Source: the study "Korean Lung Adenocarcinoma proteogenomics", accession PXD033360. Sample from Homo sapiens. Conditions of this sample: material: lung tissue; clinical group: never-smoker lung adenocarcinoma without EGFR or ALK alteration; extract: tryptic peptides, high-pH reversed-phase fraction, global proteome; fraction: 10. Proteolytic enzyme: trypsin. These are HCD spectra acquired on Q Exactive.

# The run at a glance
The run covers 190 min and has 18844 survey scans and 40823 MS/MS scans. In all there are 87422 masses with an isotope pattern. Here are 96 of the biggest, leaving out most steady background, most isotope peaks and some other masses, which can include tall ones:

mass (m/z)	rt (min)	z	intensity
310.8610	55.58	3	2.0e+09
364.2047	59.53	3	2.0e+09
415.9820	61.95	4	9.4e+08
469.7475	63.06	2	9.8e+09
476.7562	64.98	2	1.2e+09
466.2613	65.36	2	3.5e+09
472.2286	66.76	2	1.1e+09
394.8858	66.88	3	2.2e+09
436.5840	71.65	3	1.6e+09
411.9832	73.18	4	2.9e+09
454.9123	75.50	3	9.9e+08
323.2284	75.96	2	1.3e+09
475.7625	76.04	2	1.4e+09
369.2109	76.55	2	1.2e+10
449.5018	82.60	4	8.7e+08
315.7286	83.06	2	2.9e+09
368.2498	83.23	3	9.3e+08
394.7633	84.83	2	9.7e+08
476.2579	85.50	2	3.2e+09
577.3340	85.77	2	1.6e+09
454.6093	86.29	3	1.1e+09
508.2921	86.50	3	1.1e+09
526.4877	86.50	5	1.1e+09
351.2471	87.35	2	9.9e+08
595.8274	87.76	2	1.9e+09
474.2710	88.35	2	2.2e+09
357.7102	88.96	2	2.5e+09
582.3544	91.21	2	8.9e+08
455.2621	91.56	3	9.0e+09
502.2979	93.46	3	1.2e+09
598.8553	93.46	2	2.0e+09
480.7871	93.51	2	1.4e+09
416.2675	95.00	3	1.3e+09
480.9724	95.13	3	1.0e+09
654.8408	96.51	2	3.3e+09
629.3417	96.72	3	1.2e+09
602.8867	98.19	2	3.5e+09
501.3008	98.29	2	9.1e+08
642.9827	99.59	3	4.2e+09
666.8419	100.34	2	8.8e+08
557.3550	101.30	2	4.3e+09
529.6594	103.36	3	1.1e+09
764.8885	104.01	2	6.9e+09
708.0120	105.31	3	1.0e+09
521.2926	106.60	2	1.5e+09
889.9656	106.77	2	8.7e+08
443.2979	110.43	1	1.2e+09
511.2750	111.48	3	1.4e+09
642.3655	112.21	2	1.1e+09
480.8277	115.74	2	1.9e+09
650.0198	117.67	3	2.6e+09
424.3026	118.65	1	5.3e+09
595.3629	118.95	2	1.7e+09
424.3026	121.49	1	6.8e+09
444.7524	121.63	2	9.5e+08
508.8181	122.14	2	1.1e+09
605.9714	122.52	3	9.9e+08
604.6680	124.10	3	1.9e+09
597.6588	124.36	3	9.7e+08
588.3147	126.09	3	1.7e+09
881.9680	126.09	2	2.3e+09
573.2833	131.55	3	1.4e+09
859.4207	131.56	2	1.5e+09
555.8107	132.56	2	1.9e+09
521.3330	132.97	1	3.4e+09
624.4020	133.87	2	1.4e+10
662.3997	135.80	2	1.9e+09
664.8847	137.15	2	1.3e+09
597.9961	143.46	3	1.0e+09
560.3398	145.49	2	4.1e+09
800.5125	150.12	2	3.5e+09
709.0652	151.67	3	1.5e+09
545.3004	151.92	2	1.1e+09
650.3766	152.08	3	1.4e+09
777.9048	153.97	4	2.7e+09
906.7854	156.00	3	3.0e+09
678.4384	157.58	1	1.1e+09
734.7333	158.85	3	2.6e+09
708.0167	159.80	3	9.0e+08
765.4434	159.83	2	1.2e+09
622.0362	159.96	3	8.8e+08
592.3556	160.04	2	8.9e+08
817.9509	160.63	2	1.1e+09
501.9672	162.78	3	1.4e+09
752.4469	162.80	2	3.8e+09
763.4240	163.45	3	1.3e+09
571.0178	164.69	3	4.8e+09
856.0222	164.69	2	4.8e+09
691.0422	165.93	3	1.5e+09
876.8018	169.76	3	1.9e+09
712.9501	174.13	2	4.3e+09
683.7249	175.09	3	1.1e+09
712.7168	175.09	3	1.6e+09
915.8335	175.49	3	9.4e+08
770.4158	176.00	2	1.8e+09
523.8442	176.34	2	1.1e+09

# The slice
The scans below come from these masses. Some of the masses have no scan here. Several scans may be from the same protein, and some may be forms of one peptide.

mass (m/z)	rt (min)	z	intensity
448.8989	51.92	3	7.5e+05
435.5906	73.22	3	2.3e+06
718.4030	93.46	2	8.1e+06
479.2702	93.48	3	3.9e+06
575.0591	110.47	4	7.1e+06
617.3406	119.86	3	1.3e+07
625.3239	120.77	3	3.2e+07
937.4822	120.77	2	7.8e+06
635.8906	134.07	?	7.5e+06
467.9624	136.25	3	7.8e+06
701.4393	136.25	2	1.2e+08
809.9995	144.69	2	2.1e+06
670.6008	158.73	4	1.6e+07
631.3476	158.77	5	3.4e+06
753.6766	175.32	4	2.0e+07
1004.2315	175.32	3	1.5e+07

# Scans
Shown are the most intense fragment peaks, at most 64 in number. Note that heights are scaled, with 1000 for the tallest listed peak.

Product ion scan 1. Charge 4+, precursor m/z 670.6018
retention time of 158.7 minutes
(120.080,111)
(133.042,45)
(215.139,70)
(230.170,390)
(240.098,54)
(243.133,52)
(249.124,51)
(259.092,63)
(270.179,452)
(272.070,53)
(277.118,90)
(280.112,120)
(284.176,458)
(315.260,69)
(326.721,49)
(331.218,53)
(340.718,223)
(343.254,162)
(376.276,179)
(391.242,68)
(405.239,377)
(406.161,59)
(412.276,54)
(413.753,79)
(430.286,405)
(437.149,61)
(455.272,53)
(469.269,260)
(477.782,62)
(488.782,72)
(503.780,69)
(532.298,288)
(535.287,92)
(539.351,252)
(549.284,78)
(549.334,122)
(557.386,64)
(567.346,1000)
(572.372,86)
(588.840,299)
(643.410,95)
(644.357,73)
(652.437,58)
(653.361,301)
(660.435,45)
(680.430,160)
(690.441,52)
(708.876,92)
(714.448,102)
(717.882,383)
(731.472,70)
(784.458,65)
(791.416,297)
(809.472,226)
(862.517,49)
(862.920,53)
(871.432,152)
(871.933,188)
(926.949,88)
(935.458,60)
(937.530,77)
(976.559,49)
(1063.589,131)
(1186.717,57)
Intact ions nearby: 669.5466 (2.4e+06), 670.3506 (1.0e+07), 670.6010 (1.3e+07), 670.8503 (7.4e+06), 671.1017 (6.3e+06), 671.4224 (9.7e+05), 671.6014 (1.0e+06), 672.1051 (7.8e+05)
Candidate: (tmt)-ISHLEQC(cam)FEELSNMAAGRK(tmt) as its M+1 isotope
Confidence: firm
From: Spectrin beta chain, erythrocytic (SPTB, P11277)
Interpreted peaks:
(120.080,111) = imm(F)
(133.042,45) = imm(C(cam))
(215.139,70) = LE-CO internal
(230.170,390) = tag ion
(240.098,54) = unknown
(243.133,52) = LE internal
(249.124,51) = FE-CO internal
(259.092,63) = EE internal
(270.179,452) = unknown
(272.070,53) = unknown
(277.118,90) = FE internal
(280.112,120) = unknown
(284.176,458) = b3 2+
(315.260,69) = a1
(326.721,49) = unknown
(331.218,53) = unknown
(340.718,223) = b4 2+
(343.254,162) = b1
(376.276,179) = y1
(391.242,68) = unknown
(405.239,377) = b5 2+
(406.161,59) = FEE internal
(412.276,54) = b2-H2O
(413.753,79) = unknown
(430.286,405) = b2
(437.149,61) = C(cam)FE internal
(455.272,53) = unknown
(469.269,260) = b6 2+
(477.782,62) = unknown
(488.782,72) = y7 2+
(503.780,69) = unknown
(532.298,288) = y8 2+
(535.287,92) = unknown
(539.351,252) = a3
(549.284,78) = b7 2+
(549.334,122) = b3-H2O
(557.386,64) = unknown
(567.346,1000) = b3
(572.372,86) = y3-NH3
(588.840,299) = y9 2+
(643.410,95) = y4-NH3
(644.357,73) = y10-H2O 2+
(652.437,58) = a4
(653.361,301) = y10 2+
(660.435,45) = y4
(680.430,160) = b4
(690.441,52) = unknown
(708.876,92) = y11-H2O 2+
(714.448,102) = y5-NH3
(717.882,383) = y11 2+
(731.472,70) = y5
(784.458,65) = unknown
(791.416,297) = y12 2+
(809.472,226) = b5
(862.517,49) = y6
(862.920,53) = y13-NH3 2+
(871.432,152) = y13 2+
(871.933,188) = y13 2+ isotope
(926.949,88) = y14-NH3 2+
(935.458,60) = y14 2+
(937.530,77) = b6
(976.559,49) = y7
(1063.589,131) = y8
(1186.717,57) = unknown

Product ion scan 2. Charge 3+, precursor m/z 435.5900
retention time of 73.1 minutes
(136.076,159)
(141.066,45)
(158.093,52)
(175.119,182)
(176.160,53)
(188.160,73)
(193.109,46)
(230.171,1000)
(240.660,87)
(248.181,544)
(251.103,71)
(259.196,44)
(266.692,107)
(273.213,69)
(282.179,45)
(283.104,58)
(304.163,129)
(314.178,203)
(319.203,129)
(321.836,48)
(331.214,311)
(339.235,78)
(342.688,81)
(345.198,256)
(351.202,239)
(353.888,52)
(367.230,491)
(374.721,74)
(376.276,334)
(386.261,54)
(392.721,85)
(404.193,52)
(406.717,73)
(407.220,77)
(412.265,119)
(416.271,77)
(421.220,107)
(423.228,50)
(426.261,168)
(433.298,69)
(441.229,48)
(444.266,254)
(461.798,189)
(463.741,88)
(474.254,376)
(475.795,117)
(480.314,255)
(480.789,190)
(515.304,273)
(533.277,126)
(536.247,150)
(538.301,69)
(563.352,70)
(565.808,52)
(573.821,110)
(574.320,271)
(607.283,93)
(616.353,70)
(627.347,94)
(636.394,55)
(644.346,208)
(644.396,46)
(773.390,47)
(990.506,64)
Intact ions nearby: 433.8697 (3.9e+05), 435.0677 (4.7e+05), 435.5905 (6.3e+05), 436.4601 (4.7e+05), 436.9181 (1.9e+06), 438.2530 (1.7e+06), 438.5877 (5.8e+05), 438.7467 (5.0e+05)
Candidate: (tmt)-DVAEERK(tmt)
Confidence: good
From: Spectrin beta chain, erythrocytic (SPTB, P11277)
Interpreted peaks:
(136.076,159) = unknown
(141.066,45) = unknown
(158.093,52) = unknown
(175.119,182) = unknown
(176.160,53) = unknown
(188.160,73) = unknown
(193.109,46) = unknown
(230.171,1000) = tag ion
(240.660,87) = unknown
(248.181,544) = unknown
(251.103,71) = unknown
(259.196,44) = unknown
(266.692,107) = y2 2+
(273.213,69) = unknown
(282.179,45) = unknown
(283.104,58) = unknown
(304.163,129) = unknown
(314.178,203) = unknown
(319.203,129) = unknown
(321.836,48) = unknown
(331.214,311) = y3 2+
(339.235,78) = unknown
(342.688,81) = unknown
(345.198,256) = b1
(351.202,239) = unknown
(353.888,52) = unknown
(367.230,491) = unknown
(374.721,74) = unknown
(376.276,334) = y1
(386.261,54) = unknown
(392.721,85) = unknown
(404.193,52) = unknown
(406.717,73) = unknown
(407.220,77) = unknown
(412.265,119) = unknown
(416.271,77) = a2
(421.220,107) = unknown
(423.228,50) = unknown
(426.261,168) = unknown
(433.298,69) = unknown
(441.229,48) = unknown
(444.266,254) = b2
(461.798,189) = unknown
(463.741,88) = unknown
(474.254,376) = unknown
(475.795,117) = unknown
(480.314,255) = unknown
(480.789,190) = y6 2+
(515.304,273) = b3
(533.277,126) = unknown
(536.247,150) = unknown
(538.301,69) = unknown
(563.352,70) = unknown
(565.808,52) = unknown
(573.821,110) = unknown
(574.320,271) = unknown
(607.283,93) = unknown
(616.353,70) = a4
(627.347,94) = unknown
(636.394,55) = unknown
(644.346,208) = b4
(644.396,46) = y3-NH3
(773.390,47) = b5
(990.506,64) = unknown

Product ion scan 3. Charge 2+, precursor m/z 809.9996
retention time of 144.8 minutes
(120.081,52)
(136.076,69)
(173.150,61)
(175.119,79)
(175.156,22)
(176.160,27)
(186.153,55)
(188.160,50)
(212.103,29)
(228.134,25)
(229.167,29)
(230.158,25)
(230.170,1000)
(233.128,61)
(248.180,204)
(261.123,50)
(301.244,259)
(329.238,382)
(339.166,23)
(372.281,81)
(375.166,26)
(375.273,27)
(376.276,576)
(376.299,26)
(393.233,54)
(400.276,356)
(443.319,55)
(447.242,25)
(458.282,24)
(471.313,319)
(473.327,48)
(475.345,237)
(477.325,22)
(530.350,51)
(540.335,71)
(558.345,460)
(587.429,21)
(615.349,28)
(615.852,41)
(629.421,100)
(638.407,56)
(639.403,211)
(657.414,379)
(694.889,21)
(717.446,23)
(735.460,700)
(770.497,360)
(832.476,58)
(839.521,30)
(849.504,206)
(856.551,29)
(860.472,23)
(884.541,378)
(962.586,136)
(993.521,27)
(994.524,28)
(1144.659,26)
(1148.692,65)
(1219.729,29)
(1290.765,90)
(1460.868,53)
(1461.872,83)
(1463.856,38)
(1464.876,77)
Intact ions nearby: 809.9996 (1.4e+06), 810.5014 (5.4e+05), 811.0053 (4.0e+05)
Candidate: (tmt)-VAASVLNPYVK(tmt)
Confidence: firm
From: ATP synthase peripheral stalk subunit OSCP, mitochondrial (ATP5PO, P48047)
Interpreted peaks:
(120.081,52) = unknown
(136.076,69) = imm(Y)
(173.150,61) = unknown
(175.119,79) = unknown
(175.156,22) = unknown
(176.160,27) = unknown
(186.153,55) = unknown
(188.160,50) = unknown
(212.103,29) = NP internal
(228.134,25) = LN internal
(229.167,29) = unknown
(230.158,25) = unknown
(230.170,1000) = tag ion
(233.128,61) = PY-CO internal
(248.180,204) = unknown
(261.123,50) = PY internal
(301.244,259) = a1
(329.238,382) = b1
(339.166,23) = unknown
(372.281,81) = a2
(375.166,26) = NPY internal
(375.273,27) = unknown
(376.276,576) = y1
(376.299,26) = unknown
(393.233,54) = unknown
(400.276,356) = b2
(443.319,55) = a3
(447.242,25) = unknown
(458.282,24) = unknown
(471.313,319) = b3
(473.327,48) = unknown
(475.345,237) = y2
(477.325,22) = unknown
(530.350,51) = a4
(540.335,71) = b4-H2O
(558.345,460) = b4
(587.429,21) = unknown
(615.349,28) = unknown
(615.852,41) = unknown
(629.421,100) = a5
(638.407,56) = y3
(639.403,211) = b5-H2O
(657.414,379) = b5
(694.889,21) = unknown
(717.446,23) = y4-H2O
(735.460,700) = y4
(770.497,360) = b6
(832.476,58) = y5-NH3
(839.521,30) = unknown
(849.504,206) = y5
(856.551,29) = a7
(860.472,23) = unknown
(884.541,378) = b7
(962.586,136) = y6
(993.521,27) = unknown
(994.524,28) = unknown
(1144.659,26) = b9
(1148.692,65) = y8
(1219.729,29) = y9
(1290.765,90) = y10
(1460.868,53) = unknown
(1461.872,83) = unknown
(1463.856,38) = unknown
(1464.876,77) = unknown

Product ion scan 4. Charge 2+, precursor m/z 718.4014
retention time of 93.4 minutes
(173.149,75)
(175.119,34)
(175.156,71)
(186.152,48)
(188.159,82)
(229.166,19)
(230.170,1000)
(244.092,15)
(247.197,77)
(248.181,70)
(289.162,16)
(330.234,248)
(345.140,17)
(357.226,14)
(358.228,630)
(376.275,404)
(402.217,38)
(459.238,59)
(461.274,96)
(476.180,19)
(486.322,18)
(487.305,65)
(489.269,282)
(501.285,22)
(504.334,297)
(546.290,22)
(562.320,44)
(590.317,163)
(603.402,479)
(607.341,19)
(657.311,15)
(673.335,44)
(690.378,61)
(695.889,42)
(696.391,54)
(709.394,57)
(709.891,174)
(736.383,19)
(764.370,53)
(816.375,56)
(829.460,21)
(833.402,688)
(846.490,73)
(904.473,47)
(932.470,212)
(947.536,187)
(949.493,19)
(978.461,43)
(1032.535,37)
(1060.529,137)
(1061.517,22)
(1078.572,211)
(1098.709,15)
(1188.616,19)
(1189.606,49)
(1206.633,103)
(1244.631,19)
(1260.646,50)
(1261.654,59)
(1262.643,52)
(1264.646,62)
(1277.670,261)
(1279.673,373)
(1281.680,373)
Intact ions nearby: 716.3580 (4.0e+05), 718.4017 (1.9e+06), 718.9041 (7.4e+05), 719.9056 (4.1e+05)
Candidate: (tmt)-QMTQDVQK(tmt)
Confidence: firm
From: ATP-dependent 6-phosphofructokinase, platelet type (PFKP, Q01813)
Interpreted peaks:
(173.149,75) = unknown
(175.119,34) = unknown
(175.156,71) = unknown
(186.152,48) = unknown
(188.159,82) = unknown
(229.166,19) = unknown
(230.170,1000) = tag ion
(244.092,15) = QD internal
(247.197,77) = unknown
(248.181,70) = unknown
(289.162,16) = unknown
(330.234,248) = a1
(345.140,17) = TQD internal
(357.226,14) = unknown
(358.228,630) = b1
(376.275,404) = y1
(402.217,38) = unknown
(459.238,59) = unknown
(461.274,96) = a2
(476.180,19) = MTQD internal
(486.322,18) = y2-H2O
(487.305,65) = y2-NH3
(489.269,282) = b2
(501.285,22) = unknown
(504.334,297) = y2
(546.290,22) = unknown
(562.320,44) = a3
(590.317,163) = b3
(603.402,479) = y3
(607.341,19) = unknown
(657.311,15) = unknown
(673.335,44) = unknown
(690.378,61) = unknown
(695.889,42) = unknown
(696.391,54) = unknown
(709.394,57) = p-H2O 2+
(709.891,174) = p-NH3 2+
(736.383,19) = unknown
(764.370,53) = unknown
(816.375,56) = b5-NH3
(829.460,21) = y5-NH3
(833.402,688) = b5
(846.490,73) = y5
(904.473,47) = a6
(932.470,212) = b6
(947.536,187) = y6
(949.493,19) = unknown
(978.461,43) = unknown
(1032.535,37) = a7
(1060.529,137) = b7
(1061.517,22) = unknown
(1078.572,211) = y7
(1098.709,15) = unknown
(1188.616,19) = unknown
(1189.606,49) = unknown
(1206.633,103) = unknown
(1244.631,19) = unknown
(1260.646,50) = unknown
(1261.654,59) = unknown
(1262.643,52) = unknown
(1264.646,62) = unknown
(1277.670,261) = unknown
(1279.673,373) = unknown
(1281.680,373) = unknown

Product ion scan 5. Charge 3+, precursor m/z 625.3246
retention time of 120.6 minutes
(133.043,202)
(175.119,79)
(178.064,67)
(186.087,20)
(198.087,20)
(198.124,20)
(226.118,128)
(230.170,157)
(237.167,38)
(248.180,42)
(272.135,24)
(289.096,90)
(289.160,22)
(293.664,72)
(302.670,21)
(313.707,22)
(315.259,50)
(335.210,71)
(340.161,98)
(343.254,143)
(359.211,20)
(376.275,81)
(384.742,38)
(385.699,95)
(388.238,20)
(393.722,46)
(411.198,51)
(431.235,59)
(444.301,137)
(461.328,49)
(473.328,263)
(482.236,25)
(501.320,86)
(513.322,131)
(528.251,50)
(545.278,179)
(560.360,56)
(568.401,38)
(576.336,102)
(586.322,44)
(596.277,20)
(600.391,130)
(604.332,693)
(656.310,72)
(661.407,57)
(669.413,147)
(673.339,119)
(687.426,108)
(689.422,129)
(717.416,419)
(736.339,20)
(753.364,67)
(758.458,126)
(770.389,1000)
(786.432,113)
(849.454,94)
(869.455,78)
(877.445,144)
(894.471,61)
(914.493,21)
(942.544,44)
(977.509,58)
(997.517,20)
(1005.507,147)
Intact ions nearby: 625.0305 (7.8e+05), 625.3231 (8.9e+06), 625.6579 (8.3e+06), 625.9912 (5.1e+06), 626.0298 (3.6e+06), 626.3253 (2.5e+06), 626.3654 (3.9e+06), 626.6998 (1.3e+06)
Candidate: (tmt)-ITC(cam)LC(cam)QVPQNAANR
Confidence: firm
From: Alanine--tRNA ligase, cytoplasmic (AARS1, P49588)
Interpreted peaks:
(133.043,202) = imm(C(cam))
(175.119,79) = y1
(178.064,67) = unknown
(186.087,20) = NA internal
(198.087,20) = unknown
(198.124,20) = PQ-CO internal
(226.118,128) = PQ internal
(230.170,157) = tag ion
(237.167,38) = unknown
(248.180,42) = unknown
(272.135,24) = y2-NH3
(289.096,90) = C(cam)Q internal
(289.160,22) = y2
(293.664,72) = unknown
(302.670,21) = unknown
(313.707,22) = unknown
(315.259,50) = a1
(335.210,71) = unknown
(340.161,98) = PQN internal
(343.254,143) = b1
(359.211,20) = unknown
(376.275,81) = unknown
(384.742,38) = unknown
(385.699,95) = y7 2+
(388.238,20) = unknown
(393.722,46) = unknown
(411.198,51) = PQNA internal
(431.235,59) = y4
(444.301,137) = b2
(461.328,49) = unknown
(473.328,263) = unknown
(482.236,25) = PQNAA internal
(501.320,86) = unknown
(513.322,131) = unknown
(528.251,50) = y5-NH3
(545.278,179) = y5
(560.360,56) = unknown
(568.401,38) = unknown
(576.336,102) = a3
(586.322,44) = b3-H2O
(596.277,20) = PQNAAN internal
(600.391,130) = unknown
(604.332,693) = b3
(656.310,72) = y6-NH3
(661.407,57) = unknown
(669.413,147) = unknown
(673.339,119) = y6
(687.426,108) = unknown
(689.422,129) = a4
(717.416,419) = b4
(736.339,20) = unknown
(753.364,67) = y7-NH3
(758.458,126) = unknown
(770.389,1000) = y7
(786.432,113) = unknown
(849.454,94) = a5
(869.455,78) = y8
(877.445,144) = b5
(894.471,61) = unknown
(914.493,21) = unknown
(942.544,44) = unknown
(977.509,58) = a6
(997.517,20) = y9
(1005.507,147) = b6

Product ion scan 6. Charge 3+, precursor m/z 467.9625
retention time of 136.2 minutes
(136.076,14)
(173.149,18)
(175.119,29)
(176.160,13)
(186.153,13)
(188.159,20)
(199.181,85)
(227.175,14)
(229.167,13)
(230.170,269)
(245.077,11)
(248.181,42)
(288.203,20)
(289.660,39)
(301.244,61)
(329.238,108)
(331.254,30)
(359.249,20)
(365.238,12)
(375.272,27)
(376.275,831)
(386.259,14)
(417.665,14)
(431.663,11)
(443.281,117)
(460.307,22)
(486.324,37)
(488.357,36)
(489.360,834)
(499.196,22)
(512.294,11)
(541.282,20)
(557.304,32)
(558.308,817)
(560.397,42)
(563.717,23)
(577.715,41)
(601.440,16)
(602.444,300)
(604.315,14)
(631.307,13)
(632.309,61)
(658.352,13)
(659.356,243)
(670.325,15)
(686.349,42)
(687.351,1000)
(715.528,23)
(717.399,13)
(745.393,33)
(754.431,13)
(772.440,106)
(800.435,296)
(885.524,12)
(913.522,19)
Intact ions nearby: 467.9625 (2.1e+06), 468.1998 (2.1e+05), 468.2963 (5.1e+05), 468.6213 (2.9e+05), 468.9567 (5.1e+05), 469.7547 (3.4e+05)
Candidate: (tmt)-VNDEIIIK(tmt)
Confidence: firm
From: Plastin-1 (PLS1, Q14651)
Interpreted peaks:
(136.076,14) = unknown
(173.149,18) = unknown
(175.119,29) = unknown
(176.160,13) = unknown
(186.153,13) = unknown
(188.159,20) = unknown
(199.181,85) = II-CO internal
(227.175,14) = II internal
(229.167,13) = unknown
(230.170,269) = tag ion
(245.077,11) = DE internal
(248.181,42) = unknown
(288.203,20) = unknown
(289.660,39) = unknown
(301.244,61) = a1
(329.238,108) = b1
(331.254,30) = unknown
(359.249,20) = y1-NH3
(365.238,12) = unknown
(375.272,27) = unknown
(376.275,831) = y1
(386.259,14) = unknown
(417.665,14) = unknown
(431.663,11) = unknown
(443.281,117) = b2
(460.307,22) = unknown
(486.324,37) = unknown
(488.357,36) = unknown
(489.360,834) = y2
(499.196,22) = unknown
(512.294,11) = unknown
(541.282,20) = b3-NH3
(557.304,32) = unknown
(558.308,817) = b3
(560.397,42) = unknown
(563.717,23) = unknown
(577.715,41) = unknown
(601.440,16) = unknown
(602.444,300) = y3
(604.315,14) = unknown
(631.307,13) = unknown
(632.309,61) = unknown
(658.352,13) = unknown
(659.356,243) = a4
(670.325,15) = b4-NH3
(686.349,42) = unknown
(687.351,1000) = b4
(715.528,23) = y4
(717.399,13) = unknown
(745.393,33) = unknown
(754.431,13) = unknown
(772.440,106) = a5
(800.435,296) = b5
(885.524,12) = a6
(913.522,19) = b6

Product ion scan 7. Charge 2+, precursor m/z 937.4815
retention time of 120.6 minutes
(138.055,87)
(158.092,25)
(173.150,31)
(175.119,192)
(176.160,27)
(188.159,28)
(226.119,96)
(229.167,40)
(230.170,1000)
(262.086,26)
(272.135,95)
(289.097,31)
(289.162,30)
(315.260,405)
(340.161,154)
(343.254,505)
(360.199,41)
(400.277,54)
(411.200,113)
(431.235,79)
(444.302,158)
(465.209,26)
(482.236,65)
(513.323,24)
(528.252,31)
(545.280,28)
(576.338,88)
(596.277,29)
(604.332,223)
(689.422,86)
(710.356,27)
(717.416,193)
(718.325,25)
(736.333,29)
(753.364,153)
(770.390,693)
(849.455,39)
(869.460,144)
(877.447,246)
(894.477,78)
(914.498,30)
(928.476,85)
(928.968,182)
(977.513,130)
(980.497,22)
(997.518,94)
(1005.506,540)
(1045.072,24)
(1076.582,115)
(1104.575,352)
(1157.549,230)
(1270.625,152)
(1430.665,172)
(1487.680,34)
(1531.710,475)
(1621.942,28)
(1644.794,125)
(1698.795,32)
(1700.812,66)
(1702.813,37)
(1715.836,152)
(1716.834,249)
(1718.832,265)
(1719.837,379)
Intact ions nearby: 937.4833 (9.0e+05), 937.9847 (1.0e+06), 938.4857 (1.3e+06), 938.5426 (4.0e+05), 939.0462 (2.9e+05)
The same neutral mass as scan 5, at another charge and at about the same time. The peaks in common include scan 5's b6, y1, y2, y4, y5, y7, y8 and y9.
Candidate: (tmt)-ITC(cam)LC(cam)QVPQNAANR
Confidence: firm
From: Alanine--tRNA ligase, cytoplasmic (AARS1, P49588)
Interpreted peaks:
(138.055,87) = unknown
(158.092,25) = y1-NH3
(173.150,31) = unknown
(175.119,192) = y1
(176.160,27) = unknown
(188.159,28) = unknown
(226.119,96) = PQ internal
(229.167,40) = unknown
(230.170,1000) = tag ion
(262.086,26) = TC(cam) internal
(272.135,95) = y2-NH3
(289.097,31) = C(cam)Q internal
(289.162,30) = y2
(315.260,405) = a1
(340.161,154) = PQN internal
(343.254,505) = b1
(360.199,41) = y3
(400.277,54) = unknown
(411.200,113) = PQNA internal
(431.235,79) = y4
(444.302,158) = b2
(465.209,26) = unknown
(482.236,65) = PQNAA internal
(513.323,24) = unknown
(528.252,31) = y5-NH3
(545.280,28) = y5
(576.338,88) = a3
(596.277,29) = PQNAAN internal
(604.332,223) = b3
(689.422,86) = a4
(710.356,27) = unknown
(717.416,193) = b4
(718.325,25) = unknown
(736.333,29) = unknown
(753.364,153) = y7-NH3
(770.390,693) = y7
(849.455,39) = a5
(869.460,144) = y8
(877.447,246) = b5
(894.477,78) = unknown
(914.498,30) = unknown
(928.476,85) = p-H2O 2+
(928.968,182) = p-NH3 2+
(977.513,130) = a6
(980.497,22) = y9-NH3
(997.518,94) = y9
(1005.506,540) = b6
(1045.072,24) = unknown
(1076.582,115) = a7
(1104.575,352) = b7
(1157.549,230) = y10
(1270.625,152) = y11
(1430.665,172) = y12
(1487.680,34) = unknown
(1531.710,475) = y13
(1621.942,28) = unknown
(1644.794,125) = unknown
(1698.795,32) = unknown
(1700.812,66) = unknown
(1702.813,37) = unknown
(1715.836,152) = unknown
(1716.834,249) = unknown
(1718.832,265) = unknown
(1719.837,379) = unknown

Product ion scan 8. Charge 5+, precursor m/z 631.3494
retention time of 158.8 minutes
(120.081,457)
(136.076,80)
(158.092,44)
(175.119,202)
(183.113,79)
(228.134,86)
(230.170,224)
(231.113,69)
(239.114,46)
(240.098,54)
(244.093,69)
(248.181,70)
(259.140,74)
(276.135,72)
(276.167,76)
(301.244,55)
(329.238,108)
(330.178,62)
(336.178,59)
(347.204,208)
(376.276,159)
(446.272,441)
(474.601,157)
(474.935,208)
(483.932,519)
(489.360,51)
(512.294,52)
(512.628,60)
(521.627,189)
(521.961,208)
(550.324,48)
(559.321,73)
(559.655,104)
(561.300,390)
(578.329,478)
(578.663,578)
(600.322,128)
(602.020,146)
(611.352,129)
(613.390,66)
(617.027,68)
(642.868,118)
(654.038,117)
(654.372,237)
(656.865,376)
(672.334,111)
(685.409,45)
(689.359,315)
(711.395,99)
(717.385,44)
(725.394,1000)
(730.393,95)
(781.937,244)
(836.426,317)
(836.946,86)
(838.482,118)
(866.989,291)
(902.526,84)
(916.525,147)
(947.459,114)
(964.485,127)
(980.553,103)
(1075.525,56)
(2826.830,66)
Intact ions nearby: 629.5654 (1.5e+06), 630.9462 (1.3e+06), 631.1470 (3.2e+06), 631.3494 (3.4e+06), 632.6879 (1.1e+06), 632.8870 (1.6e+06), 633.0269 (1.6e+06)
Candidate: (tmt)-VHTAFERELHLLGVQVQQFQDVATR as its M+2 isotope
Confidence: firm
From: Spectrin beta chain, erythrocytic (SPTB, P11277)
Interpreted peaks:
(120.081,457) = imm(F)
(136.076,80) = unknown
(158.092,44) = y1-NH3
(175.119,202) = y1
(183.113,79) = unknown
(228.134,86) = VQ internal
(230.170,224) = tag ion
(231.113,69) = unknown
(239.114,46) = HT internal
(240.098,54) = unknown
(244.093,69) = QD internal
(248.181,70) = unknown
(259.140,74) = y2-NH3
(276.135,72) = QF internal
(276.167,76) = y2
(301.244,55) = a1
(329.238,108) = b1
(330.178,62) = y3-NH3
(336.178,59) = y6-H2O 2+
(347.204,208) = y3
(376.276,159) = unknown
(446.272,441) = y4
(474.601,157) = unknown
(474.935,208) = unknown
(483.932,519) = b10 3+
(489.360,51) = unknown
(512.294,52) = unknown
(512.628,60) = unknown
(521.627,189) = b11 3+
(521.961,208) = b11 3+ isotope
(550.324,48) = unknown
(559.321,73) = b12 3+
(559.655,104) = b12 3+ isotope
(561.300,390) = y5
(578.329,478) = b13 3+
(578.663,578) = b13 3+ isotope
(600.322,128) = b8 2+
(602.020,146) = unknown
(611.352,129) = b14 3+
(613.390,66) = unknown
(617.027,68) = unknown
(642.868,118) = unknown
(654.038,117) = b15 3+
(654.372,237) = b15 3+ isotope
(656.865,376) = b9 2+
(672.334,111) = y6-NH3
(685.409,45) = unknown
(689.359,315) = y6
(711.395,99) = unknown
(717.385,44) = unknown
(725.394,1000) = b10 2+
(730.393,95) = unknown
(781.937,244) = b11 2+
(836.426,317) = y7
(836.946,86) = unknown
(838.482,118) = b12 2+
(866.989,291) = b13 2+
(902.526,84) = unknown
(916.525,147) = b14 2+
(947.459,114) = y8-NH3
(964.485,127) = y8
(980.553,103) = b15 2+
(1075.525,56) = y9-NH3
(2826.830,66) = unknown

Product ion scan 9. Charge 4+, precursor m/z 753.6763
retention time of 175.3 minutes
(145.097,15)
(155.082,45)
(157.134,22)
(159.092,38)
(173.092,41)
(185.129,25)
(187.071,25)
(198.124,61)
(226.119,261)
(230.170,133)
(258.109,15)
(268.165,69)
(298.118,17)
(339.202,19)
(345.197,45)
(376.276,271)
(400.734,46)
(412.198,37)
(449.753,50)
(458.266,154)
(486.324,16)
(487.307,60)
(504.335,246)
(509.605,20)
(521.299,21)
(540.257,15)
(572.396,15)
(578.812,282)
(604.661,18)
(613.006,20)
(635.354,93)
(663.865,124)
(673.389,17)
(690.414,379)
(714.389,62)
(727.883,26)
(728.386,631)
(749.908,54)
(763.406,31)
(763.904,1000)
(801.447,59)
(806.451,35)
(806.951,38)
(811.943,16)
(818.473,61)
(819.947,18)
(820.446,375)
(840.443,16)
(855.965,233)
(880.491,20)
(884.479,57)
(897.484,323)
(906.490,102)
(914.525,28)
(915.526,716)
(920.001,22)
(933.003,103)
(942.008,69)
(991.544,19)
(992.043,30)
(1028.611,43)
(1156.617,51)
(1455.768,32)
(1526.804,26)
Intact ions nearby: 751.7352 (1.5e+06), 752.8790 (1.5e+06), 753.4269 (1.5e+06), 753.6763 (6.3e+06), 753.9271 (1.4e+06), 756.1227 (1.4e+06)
Candidate: (tmt)-DVQREIADLGEALATAVIPQWQK(tmt) as its M+2 isotope
Confidence: firm
From: Alanine--tRNA ligase, cytoplasmic (AARS1, P49588)
Interpreted peaks:
(145.097,15) = AT-CO internal
(155.082,45) = AT-H2O internal
(157.134,22) = IA-CO internal
(159.092,38) = imm(W)
(173.092,41) = AT internal
(185.129,25) = IA internal
(187.071,25) = AD internal
(198.124,61) = PQ-CO internal
(226.119,261) = PQ internal
(230.170,133) = tag ion
(258.109,15) = GEA internal
(268.165,69) = unknown
(298.118,17) = unknown
(339.202,19) = IPQ internal
(345.197,45) = b1
(376.276,271) = y1
(400.734,46) = unknown
(412.198,37) = PQW internal
(449.753,50) = y5-NH3 2+
(458.266,154) = y5 2+
(486.324,16) = y2-H2O
(487.307,60) = y2-NH3
(504.335,246) = y2
(509.605,20) = unknown
(521.299,21) = b7 2+
(540.257,15) = PQWQ internal
(572.396,15) = unknown
(578.812,282) = b8 2+
(604.661,18) = unknown
(613.006,20) = unknown
(635.354,93) = b9 2+
(663.865,124) = b10 2+
(673.389,17) = y3-NH3
(690.414,379) = y3
(714.389,62) = unknown
(727.883,26) = unknown
(728.386,631) = b11 2+
(749.908,54) = unknown
(763.406,31) = unknown
(763.904,1000) = b12 2+
(801.447,59) = y4-NH3
(806.451,35) = unknown
(806.951,38) = unknown
(811.943,16) = unknown
(818.473,61) = y4
(819.947,18) = unknown
(820.446,375) = b13 2+
(840.443,16) = b5-NH3
(855.965,233) = b14 2+
(880.491,20) = unknown
(884.479,57) = unknown
(897.484,323) = b15-H2O 2+
(906.490,102) = b15 2+
(914.525,28) = unknown
(915.526,716) = y5
(920.001,22) = unknown
(933.003,103) = b16-H2O 2+
(942.008,69) = b16 2+
(991.544,19) = b17 2+
(992.043,30) = b17 2+ isotope
(1028.611,43) = y6
(1156.617,51) = b8
(1455.768,32) = b11
(1526.804,26) = b12

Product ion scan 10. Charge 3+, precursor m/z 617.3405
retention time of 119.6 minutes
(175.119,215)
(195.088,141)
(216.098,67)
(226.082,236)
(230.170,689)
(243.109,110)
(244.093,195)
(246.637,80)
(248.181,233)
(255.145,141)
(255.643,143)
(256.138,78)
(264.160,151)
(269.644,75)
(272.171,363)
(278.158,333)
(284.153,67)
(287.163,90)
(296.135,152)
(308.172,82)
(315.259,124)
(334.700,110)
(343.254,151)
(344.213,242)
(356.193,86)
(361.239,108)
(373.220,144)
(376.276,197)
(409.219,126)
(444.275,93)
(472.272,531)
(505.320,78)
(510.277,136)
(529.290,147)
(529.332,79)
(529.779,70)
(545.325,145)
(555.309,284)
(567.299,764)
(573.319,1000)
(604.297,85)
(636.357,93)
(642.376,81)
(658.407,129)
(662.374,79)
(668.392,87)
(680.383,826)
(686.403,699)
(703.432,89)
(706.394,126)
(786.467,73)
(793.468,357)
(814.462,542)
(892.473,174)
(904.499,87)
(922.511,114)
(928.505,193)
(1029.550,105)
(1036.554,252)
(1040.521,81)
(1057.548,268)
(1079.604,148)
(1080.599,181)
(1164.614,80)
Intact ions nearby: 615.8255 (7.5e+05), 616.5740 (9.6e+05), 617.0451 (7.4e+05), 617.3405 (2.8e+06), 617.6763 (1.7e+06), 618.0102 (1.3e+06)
Candidate: (tmt)-NQTLQNEILGHTPR
Confidence: firm
From: Spectrin beta chain, erythrocytic (SPTB, P11277)
Interpreted peaks:
(175.119,215) = y1
(195.088,141) = GH internal
(216.098,67) = NE-CO internal
(226.082,236) = NE-H2O internal
(230.170,689) = tag ion
(243.109,110) = QN internal
(244.093,195) = NE internal
(246.637,80) = y4-H2O 2+
(248.181,233) = unknown
(255.145,141) = y2-NH3
(255.643,143) = y4 2+
(256.138,78) = unknown
(264.160,151) = unknown
(269.644,75) = unknown
(272.171,363) = y2
(278.158,333) = unknown
(284.153,67) = y5 2+
(287.163,90) = unknown
(296.135,152) = GHT internal
(308.172,82) = LGH internal
(315.259,124) = unknown
(334.700,110) = unknown
(343.254,151) = unknown
(344.213,242) = b1
(356.193,86) = y3-NH3
(361.239,108) = unknown
(373.220,144) = y3
(376.276,197) = unknown
(409.219,126) = LGHT internal
(444.275,93) = a2
(472.272,531) = b2
(505.320,78) = unknown
(510.277,136) = y4
(529.290,147) = unknown
(529.332,79) = unknown
(529.779,70) = unknown
(545.325,145) = a3
(555.309,284) = b3-H2O
(567.299,764) = y5
(573.319,1000) = b3
(604.297,85) = unknown
(636.357,93) = unknown
(642.376,81) = unknown
(658.407,129) = a4
(662.374,79) = y6-H2O
(668.392,87) = b4-H2O
(680.383,826) = y6
(686.403,699) = b4
(703.432,89) = unknown
(706.394,126) = unknown
(786.467,73) = a5
(793.468,357) = y7
(814.462,542) = b5
(892.473,174) = unknown
(904.499,87) = y8-H2O
(922.511,114) = y8
(928.505,193) = b6
(1029.550,105) = a7
(1036.554,252) = y9
(1040.521,81) = b7-NH3
(1057.548,268) = b7
(1079.604,148) = unknown
(1080.599,181) = unknown
(1164.614,80) = y10

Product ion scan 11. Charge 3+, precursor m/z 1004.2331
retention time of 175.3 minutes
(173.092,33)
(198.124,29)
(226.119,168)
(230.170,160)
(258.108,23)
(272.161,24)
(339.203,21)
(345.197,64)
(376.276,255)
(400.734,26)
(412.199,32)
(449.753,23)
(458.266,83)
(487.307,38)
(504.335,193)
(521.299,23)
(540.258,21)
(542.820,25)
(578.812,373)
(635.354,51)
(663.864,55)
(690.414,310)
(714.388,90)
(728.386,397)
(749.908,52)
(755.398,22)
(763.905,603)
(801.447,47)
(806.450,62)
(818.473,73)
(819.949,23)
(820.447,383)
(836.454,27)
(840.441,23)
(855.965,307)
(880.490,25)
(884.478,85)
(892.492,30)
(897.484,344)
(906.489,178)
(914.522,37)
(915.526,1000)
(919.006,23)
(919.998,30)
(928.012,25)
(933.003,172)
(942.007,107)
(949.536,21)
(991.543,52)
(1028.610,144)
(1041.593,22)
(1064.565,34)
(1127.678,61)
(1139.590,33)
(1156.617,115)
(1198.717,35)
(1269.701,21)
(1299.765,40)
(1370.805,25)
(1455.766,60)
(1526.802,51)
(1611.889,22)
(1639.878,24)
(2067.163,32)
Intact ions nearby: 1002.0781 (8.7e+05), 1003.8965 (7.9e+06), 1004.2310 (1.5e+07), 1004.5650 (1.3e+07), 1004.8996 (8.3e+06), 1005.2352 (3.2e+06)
Candidate: (tmt)-DVQREIADLGEALATAVIPQWQK(tmt) as its M+1 isotope
Confidence: firm
From: Alanine--tRNA ligase, cytoplasmic (AARS1, P49588)
Interpreted peaks:
(173.092,33) = AT internal
(198.124,29) = PQ-CO internal
(226.119,168) = PQ internal
(230.170,160) = tag ion
(258.108,23) = GEA internal
(272.161,24) = TAV internal
(339.203,21) = IPQ internal
(345.197,64) = b1
(376.276,255) = y1
(400.734,26) = unknown
(412.199,32) = PQW internal
(449.753,23) = y5-NH3 2+
(458.266,83) = y5 2+
(487.307,38) = y2-NH3
(504.335,193) = y2
(521.299,23) = b7 2+
(540.258,21) = PQWQ internal
(542.820,25) = unknown
(578.812,373) = b8 2+
(635.354,51) = b9 2+
(663.864,55) = b10 2+
(690.414,310) = y3
(714.388,90) = unknown
(728.386,397) = b11 2+
(749.908,52) = unknown
(755.398,22) = b12-NH3 2+
(763.905,603) = b12 2+
(801.447,47) = y4-NH3
(806.450,62) = unknown
(818.473,73) = y4
(819.949,23) = unknown
(820.447,383) = b13 2+
(836.454,27) = unknown
(840.441,23) = b5-NH3
(855.965,307) = b14 2+
(880.490,25) = unknown
(884.478,85) = unknown
(892.492,30) = unknown
(897.484,344) = b15-H2O 2+
(906.489,178) = b15 2+
(914.522,37) = unknown
(915.526,1000) = y5
(919.006,23) = unknown
(919.998,30) = unknown
(928.012,25) = unknown
(933.003,172) = b16-H2O 2+
(942.007,107) = b16 2+
(949.536,21) = unknown
(991.543,52) = b17 2+
(1028.610,144) = y6
(1041.593,22) = b7
(1064.565,34) = unknown
(1127.678,61) = y7
(1139.590,33) = b8-NH3
(1156.617,115) = b8
(1198.717,35) = y8
(1269.701,21) = b9
(1299.765,40) = y9
(1370.805,25) = y10
(1455.766,60) = b11
(1526.802,51) = b12
(1611.889,22) = a13
(1639.878,24) = b13
(2067.163,32) = unknown

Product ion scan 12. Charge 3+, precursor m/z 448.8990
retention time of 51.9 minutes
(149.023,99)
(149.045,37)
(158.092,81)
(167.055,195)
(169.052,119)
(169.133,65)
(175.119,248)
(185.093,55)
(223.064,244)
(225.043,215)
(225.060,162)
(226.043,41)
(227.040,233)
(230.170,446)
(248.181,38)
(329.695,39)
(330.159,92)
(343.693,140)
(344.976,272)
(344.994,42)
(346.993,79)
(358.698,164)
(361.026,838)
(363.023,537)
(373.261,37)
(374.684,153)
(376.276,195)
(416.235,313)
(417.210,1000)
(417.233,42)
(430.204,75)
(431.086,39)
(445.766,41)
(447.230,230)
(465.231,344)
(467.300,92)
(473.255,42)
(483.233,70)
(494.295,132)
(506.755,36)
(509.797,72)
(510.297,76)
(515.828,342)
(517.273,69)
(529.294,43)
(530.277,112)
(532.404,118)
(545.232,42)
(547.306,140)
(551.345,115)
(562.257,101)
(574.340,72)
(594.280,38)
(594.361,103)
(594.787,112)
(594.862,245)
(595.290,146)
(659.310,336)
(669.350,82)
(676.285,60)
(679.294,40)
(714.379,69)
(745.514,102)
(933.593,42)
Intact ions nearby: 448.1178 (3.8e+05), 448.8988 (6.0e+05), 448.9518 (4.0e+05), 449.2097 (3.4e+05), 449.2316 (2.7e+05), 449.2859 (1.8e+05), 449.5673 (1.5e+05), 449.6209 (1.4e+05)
Candidate: (tmt)-ADGGRPDNTGR
Confidence: firm
From: Alanine--tRNA ligase, cytoplasmic (AARS1, P49588)
Interpreted peaks:
(149.023,99) = unknown
(149.045,37) = unknown
(158.092,81) = y1-NH3
(167.055,195) = unknown
(169.052,119) = unknown
(169.133,65) = unknown
(175.119,248) = y1
(185.093,55) = unknown
(223.064,244) = unknown
(225.043,215) = unknown
(225.060,162) = unknown
(226.043,41) = unknown
(227.040,233) = unknown
(230.170,446) = tag ion
(248.181,38) = unknown
(329.695,39) = unknown
(330.159,92) = y6 2+
(343.693,140) = b5 2+
(344.976,272) = unknown
(344.994,42) = unknown
(346.993,79) = unknown
(358.698,164) = unknown
(361.026,838) = unknown
(363.023,537) = unknown
(373.261,37) = unknown
(374.684,153) = unknown
(376.276,195) = unknown
(416.235,313) = b2
(417.210,1000) = unknown
(417.233,42) = unknown
(430.204,75) = y4-NH3
(431.086,39) = unknown
(445.766,41) = unknown
(447.230,230) = y4
(465.231,344) = y9 2+
(467.300,92) = unknown
(473.255,42) = b3
(483.233,70) = RPDN internal
(494.295,132) = unknown
(506.755,36) = b8 2+
(509.797,72) = unknown
(510.297,76) = unknown
(515.828,342) = unknown
(517.273,69) = unknown
(529.294,43) = unknown
(530.277,112) = b4
(532.404,118) = unknown
(545.232,42) = y5-NH3
(547.306,140) = unknown
(551.345,115) = unknown
(562.257,101) = y5
(574.340,72) = unknown
(594.280,38) = unknown
(594.361,103) = unknown
(594.787,112) = unknown
(594.862,245) = unknown
(595.290,146) = unknown
(659.310,336) = y6
(669.350,82) = b5-NH3
(676.285,60) = unknown
(679.294,40) = unknown
(714.379,69) = unknown
(745.514,102) = unknown
(933.593,42) = unknown

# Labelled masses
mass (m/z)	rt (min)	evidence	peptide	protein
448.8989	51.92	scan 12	(tmt)-ADGGRPDNTGR	AARS1
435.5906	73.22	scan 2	(tmt)-DVAEERK(tmt)	SPTB
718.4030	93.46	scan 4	(tmt)-QMTQDVQK(tmt)	PFKP
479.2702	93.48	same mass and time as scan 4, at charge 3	(tmt)-QMTQDVQK(tmt)	PFKP
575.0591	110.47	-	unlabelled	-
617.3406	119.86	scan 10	(tmt)-NQTLQNEILGHTPR	SPTB
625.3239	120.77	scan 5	(tmt)-ITC(cam)LC(cam)QVPQNAANR	AARS1
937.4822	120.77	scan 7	(tmt)-ITC(cam)LC(cam)QVPQNAANR	AARS1
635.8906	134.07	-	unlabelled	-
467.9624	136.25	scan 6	(tmt)-VNDEIIIK(tmt)	PLS1
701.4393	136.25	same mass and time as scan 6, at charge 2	(tmt)-VNDEIIIK(tmt)	PLS1
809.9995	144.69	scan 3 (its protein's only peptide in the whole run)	(tmt)-VAASVLNPYVK(tmt)	ATP5PO (rests on one peptide)
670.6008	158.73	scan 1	(tmt)-ISHLEQC(cam)FEELSNMAAGRK(tmt) as its M+1 isotope	SPTB
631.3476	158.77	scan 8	(tmt)-VHTAFERELHLLGVQVQQFQDVATR as its M+2 isotope	SPTB
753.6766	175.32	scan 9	(tmt)-DVQREIADLGEALATAVIPQWQK(tmt) as its M+2 isotope	AARS1
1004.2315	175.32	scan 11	(tmt)-DVQREIADLGEALATAVIPQWQK(tmt) as its M+1 isotope	AARS1

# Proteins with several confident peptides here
- Scans 1, 2, 8 and 10: 4 peptides of Spectrin beta chain, erythrocytic (SPTB, P11277). These scans cover residues 612-630, 1520-1533, 1677-1683 and 1837-1861 of its 2137 residues.
- Scans 5, 7, 9, 11 and 12: 3 peptides of Alanine--tRNA ligase, cytoplasmic (AARS1, P49588). These scans cover residues 310-320, 790-812 and 899-912 of its 968 residues.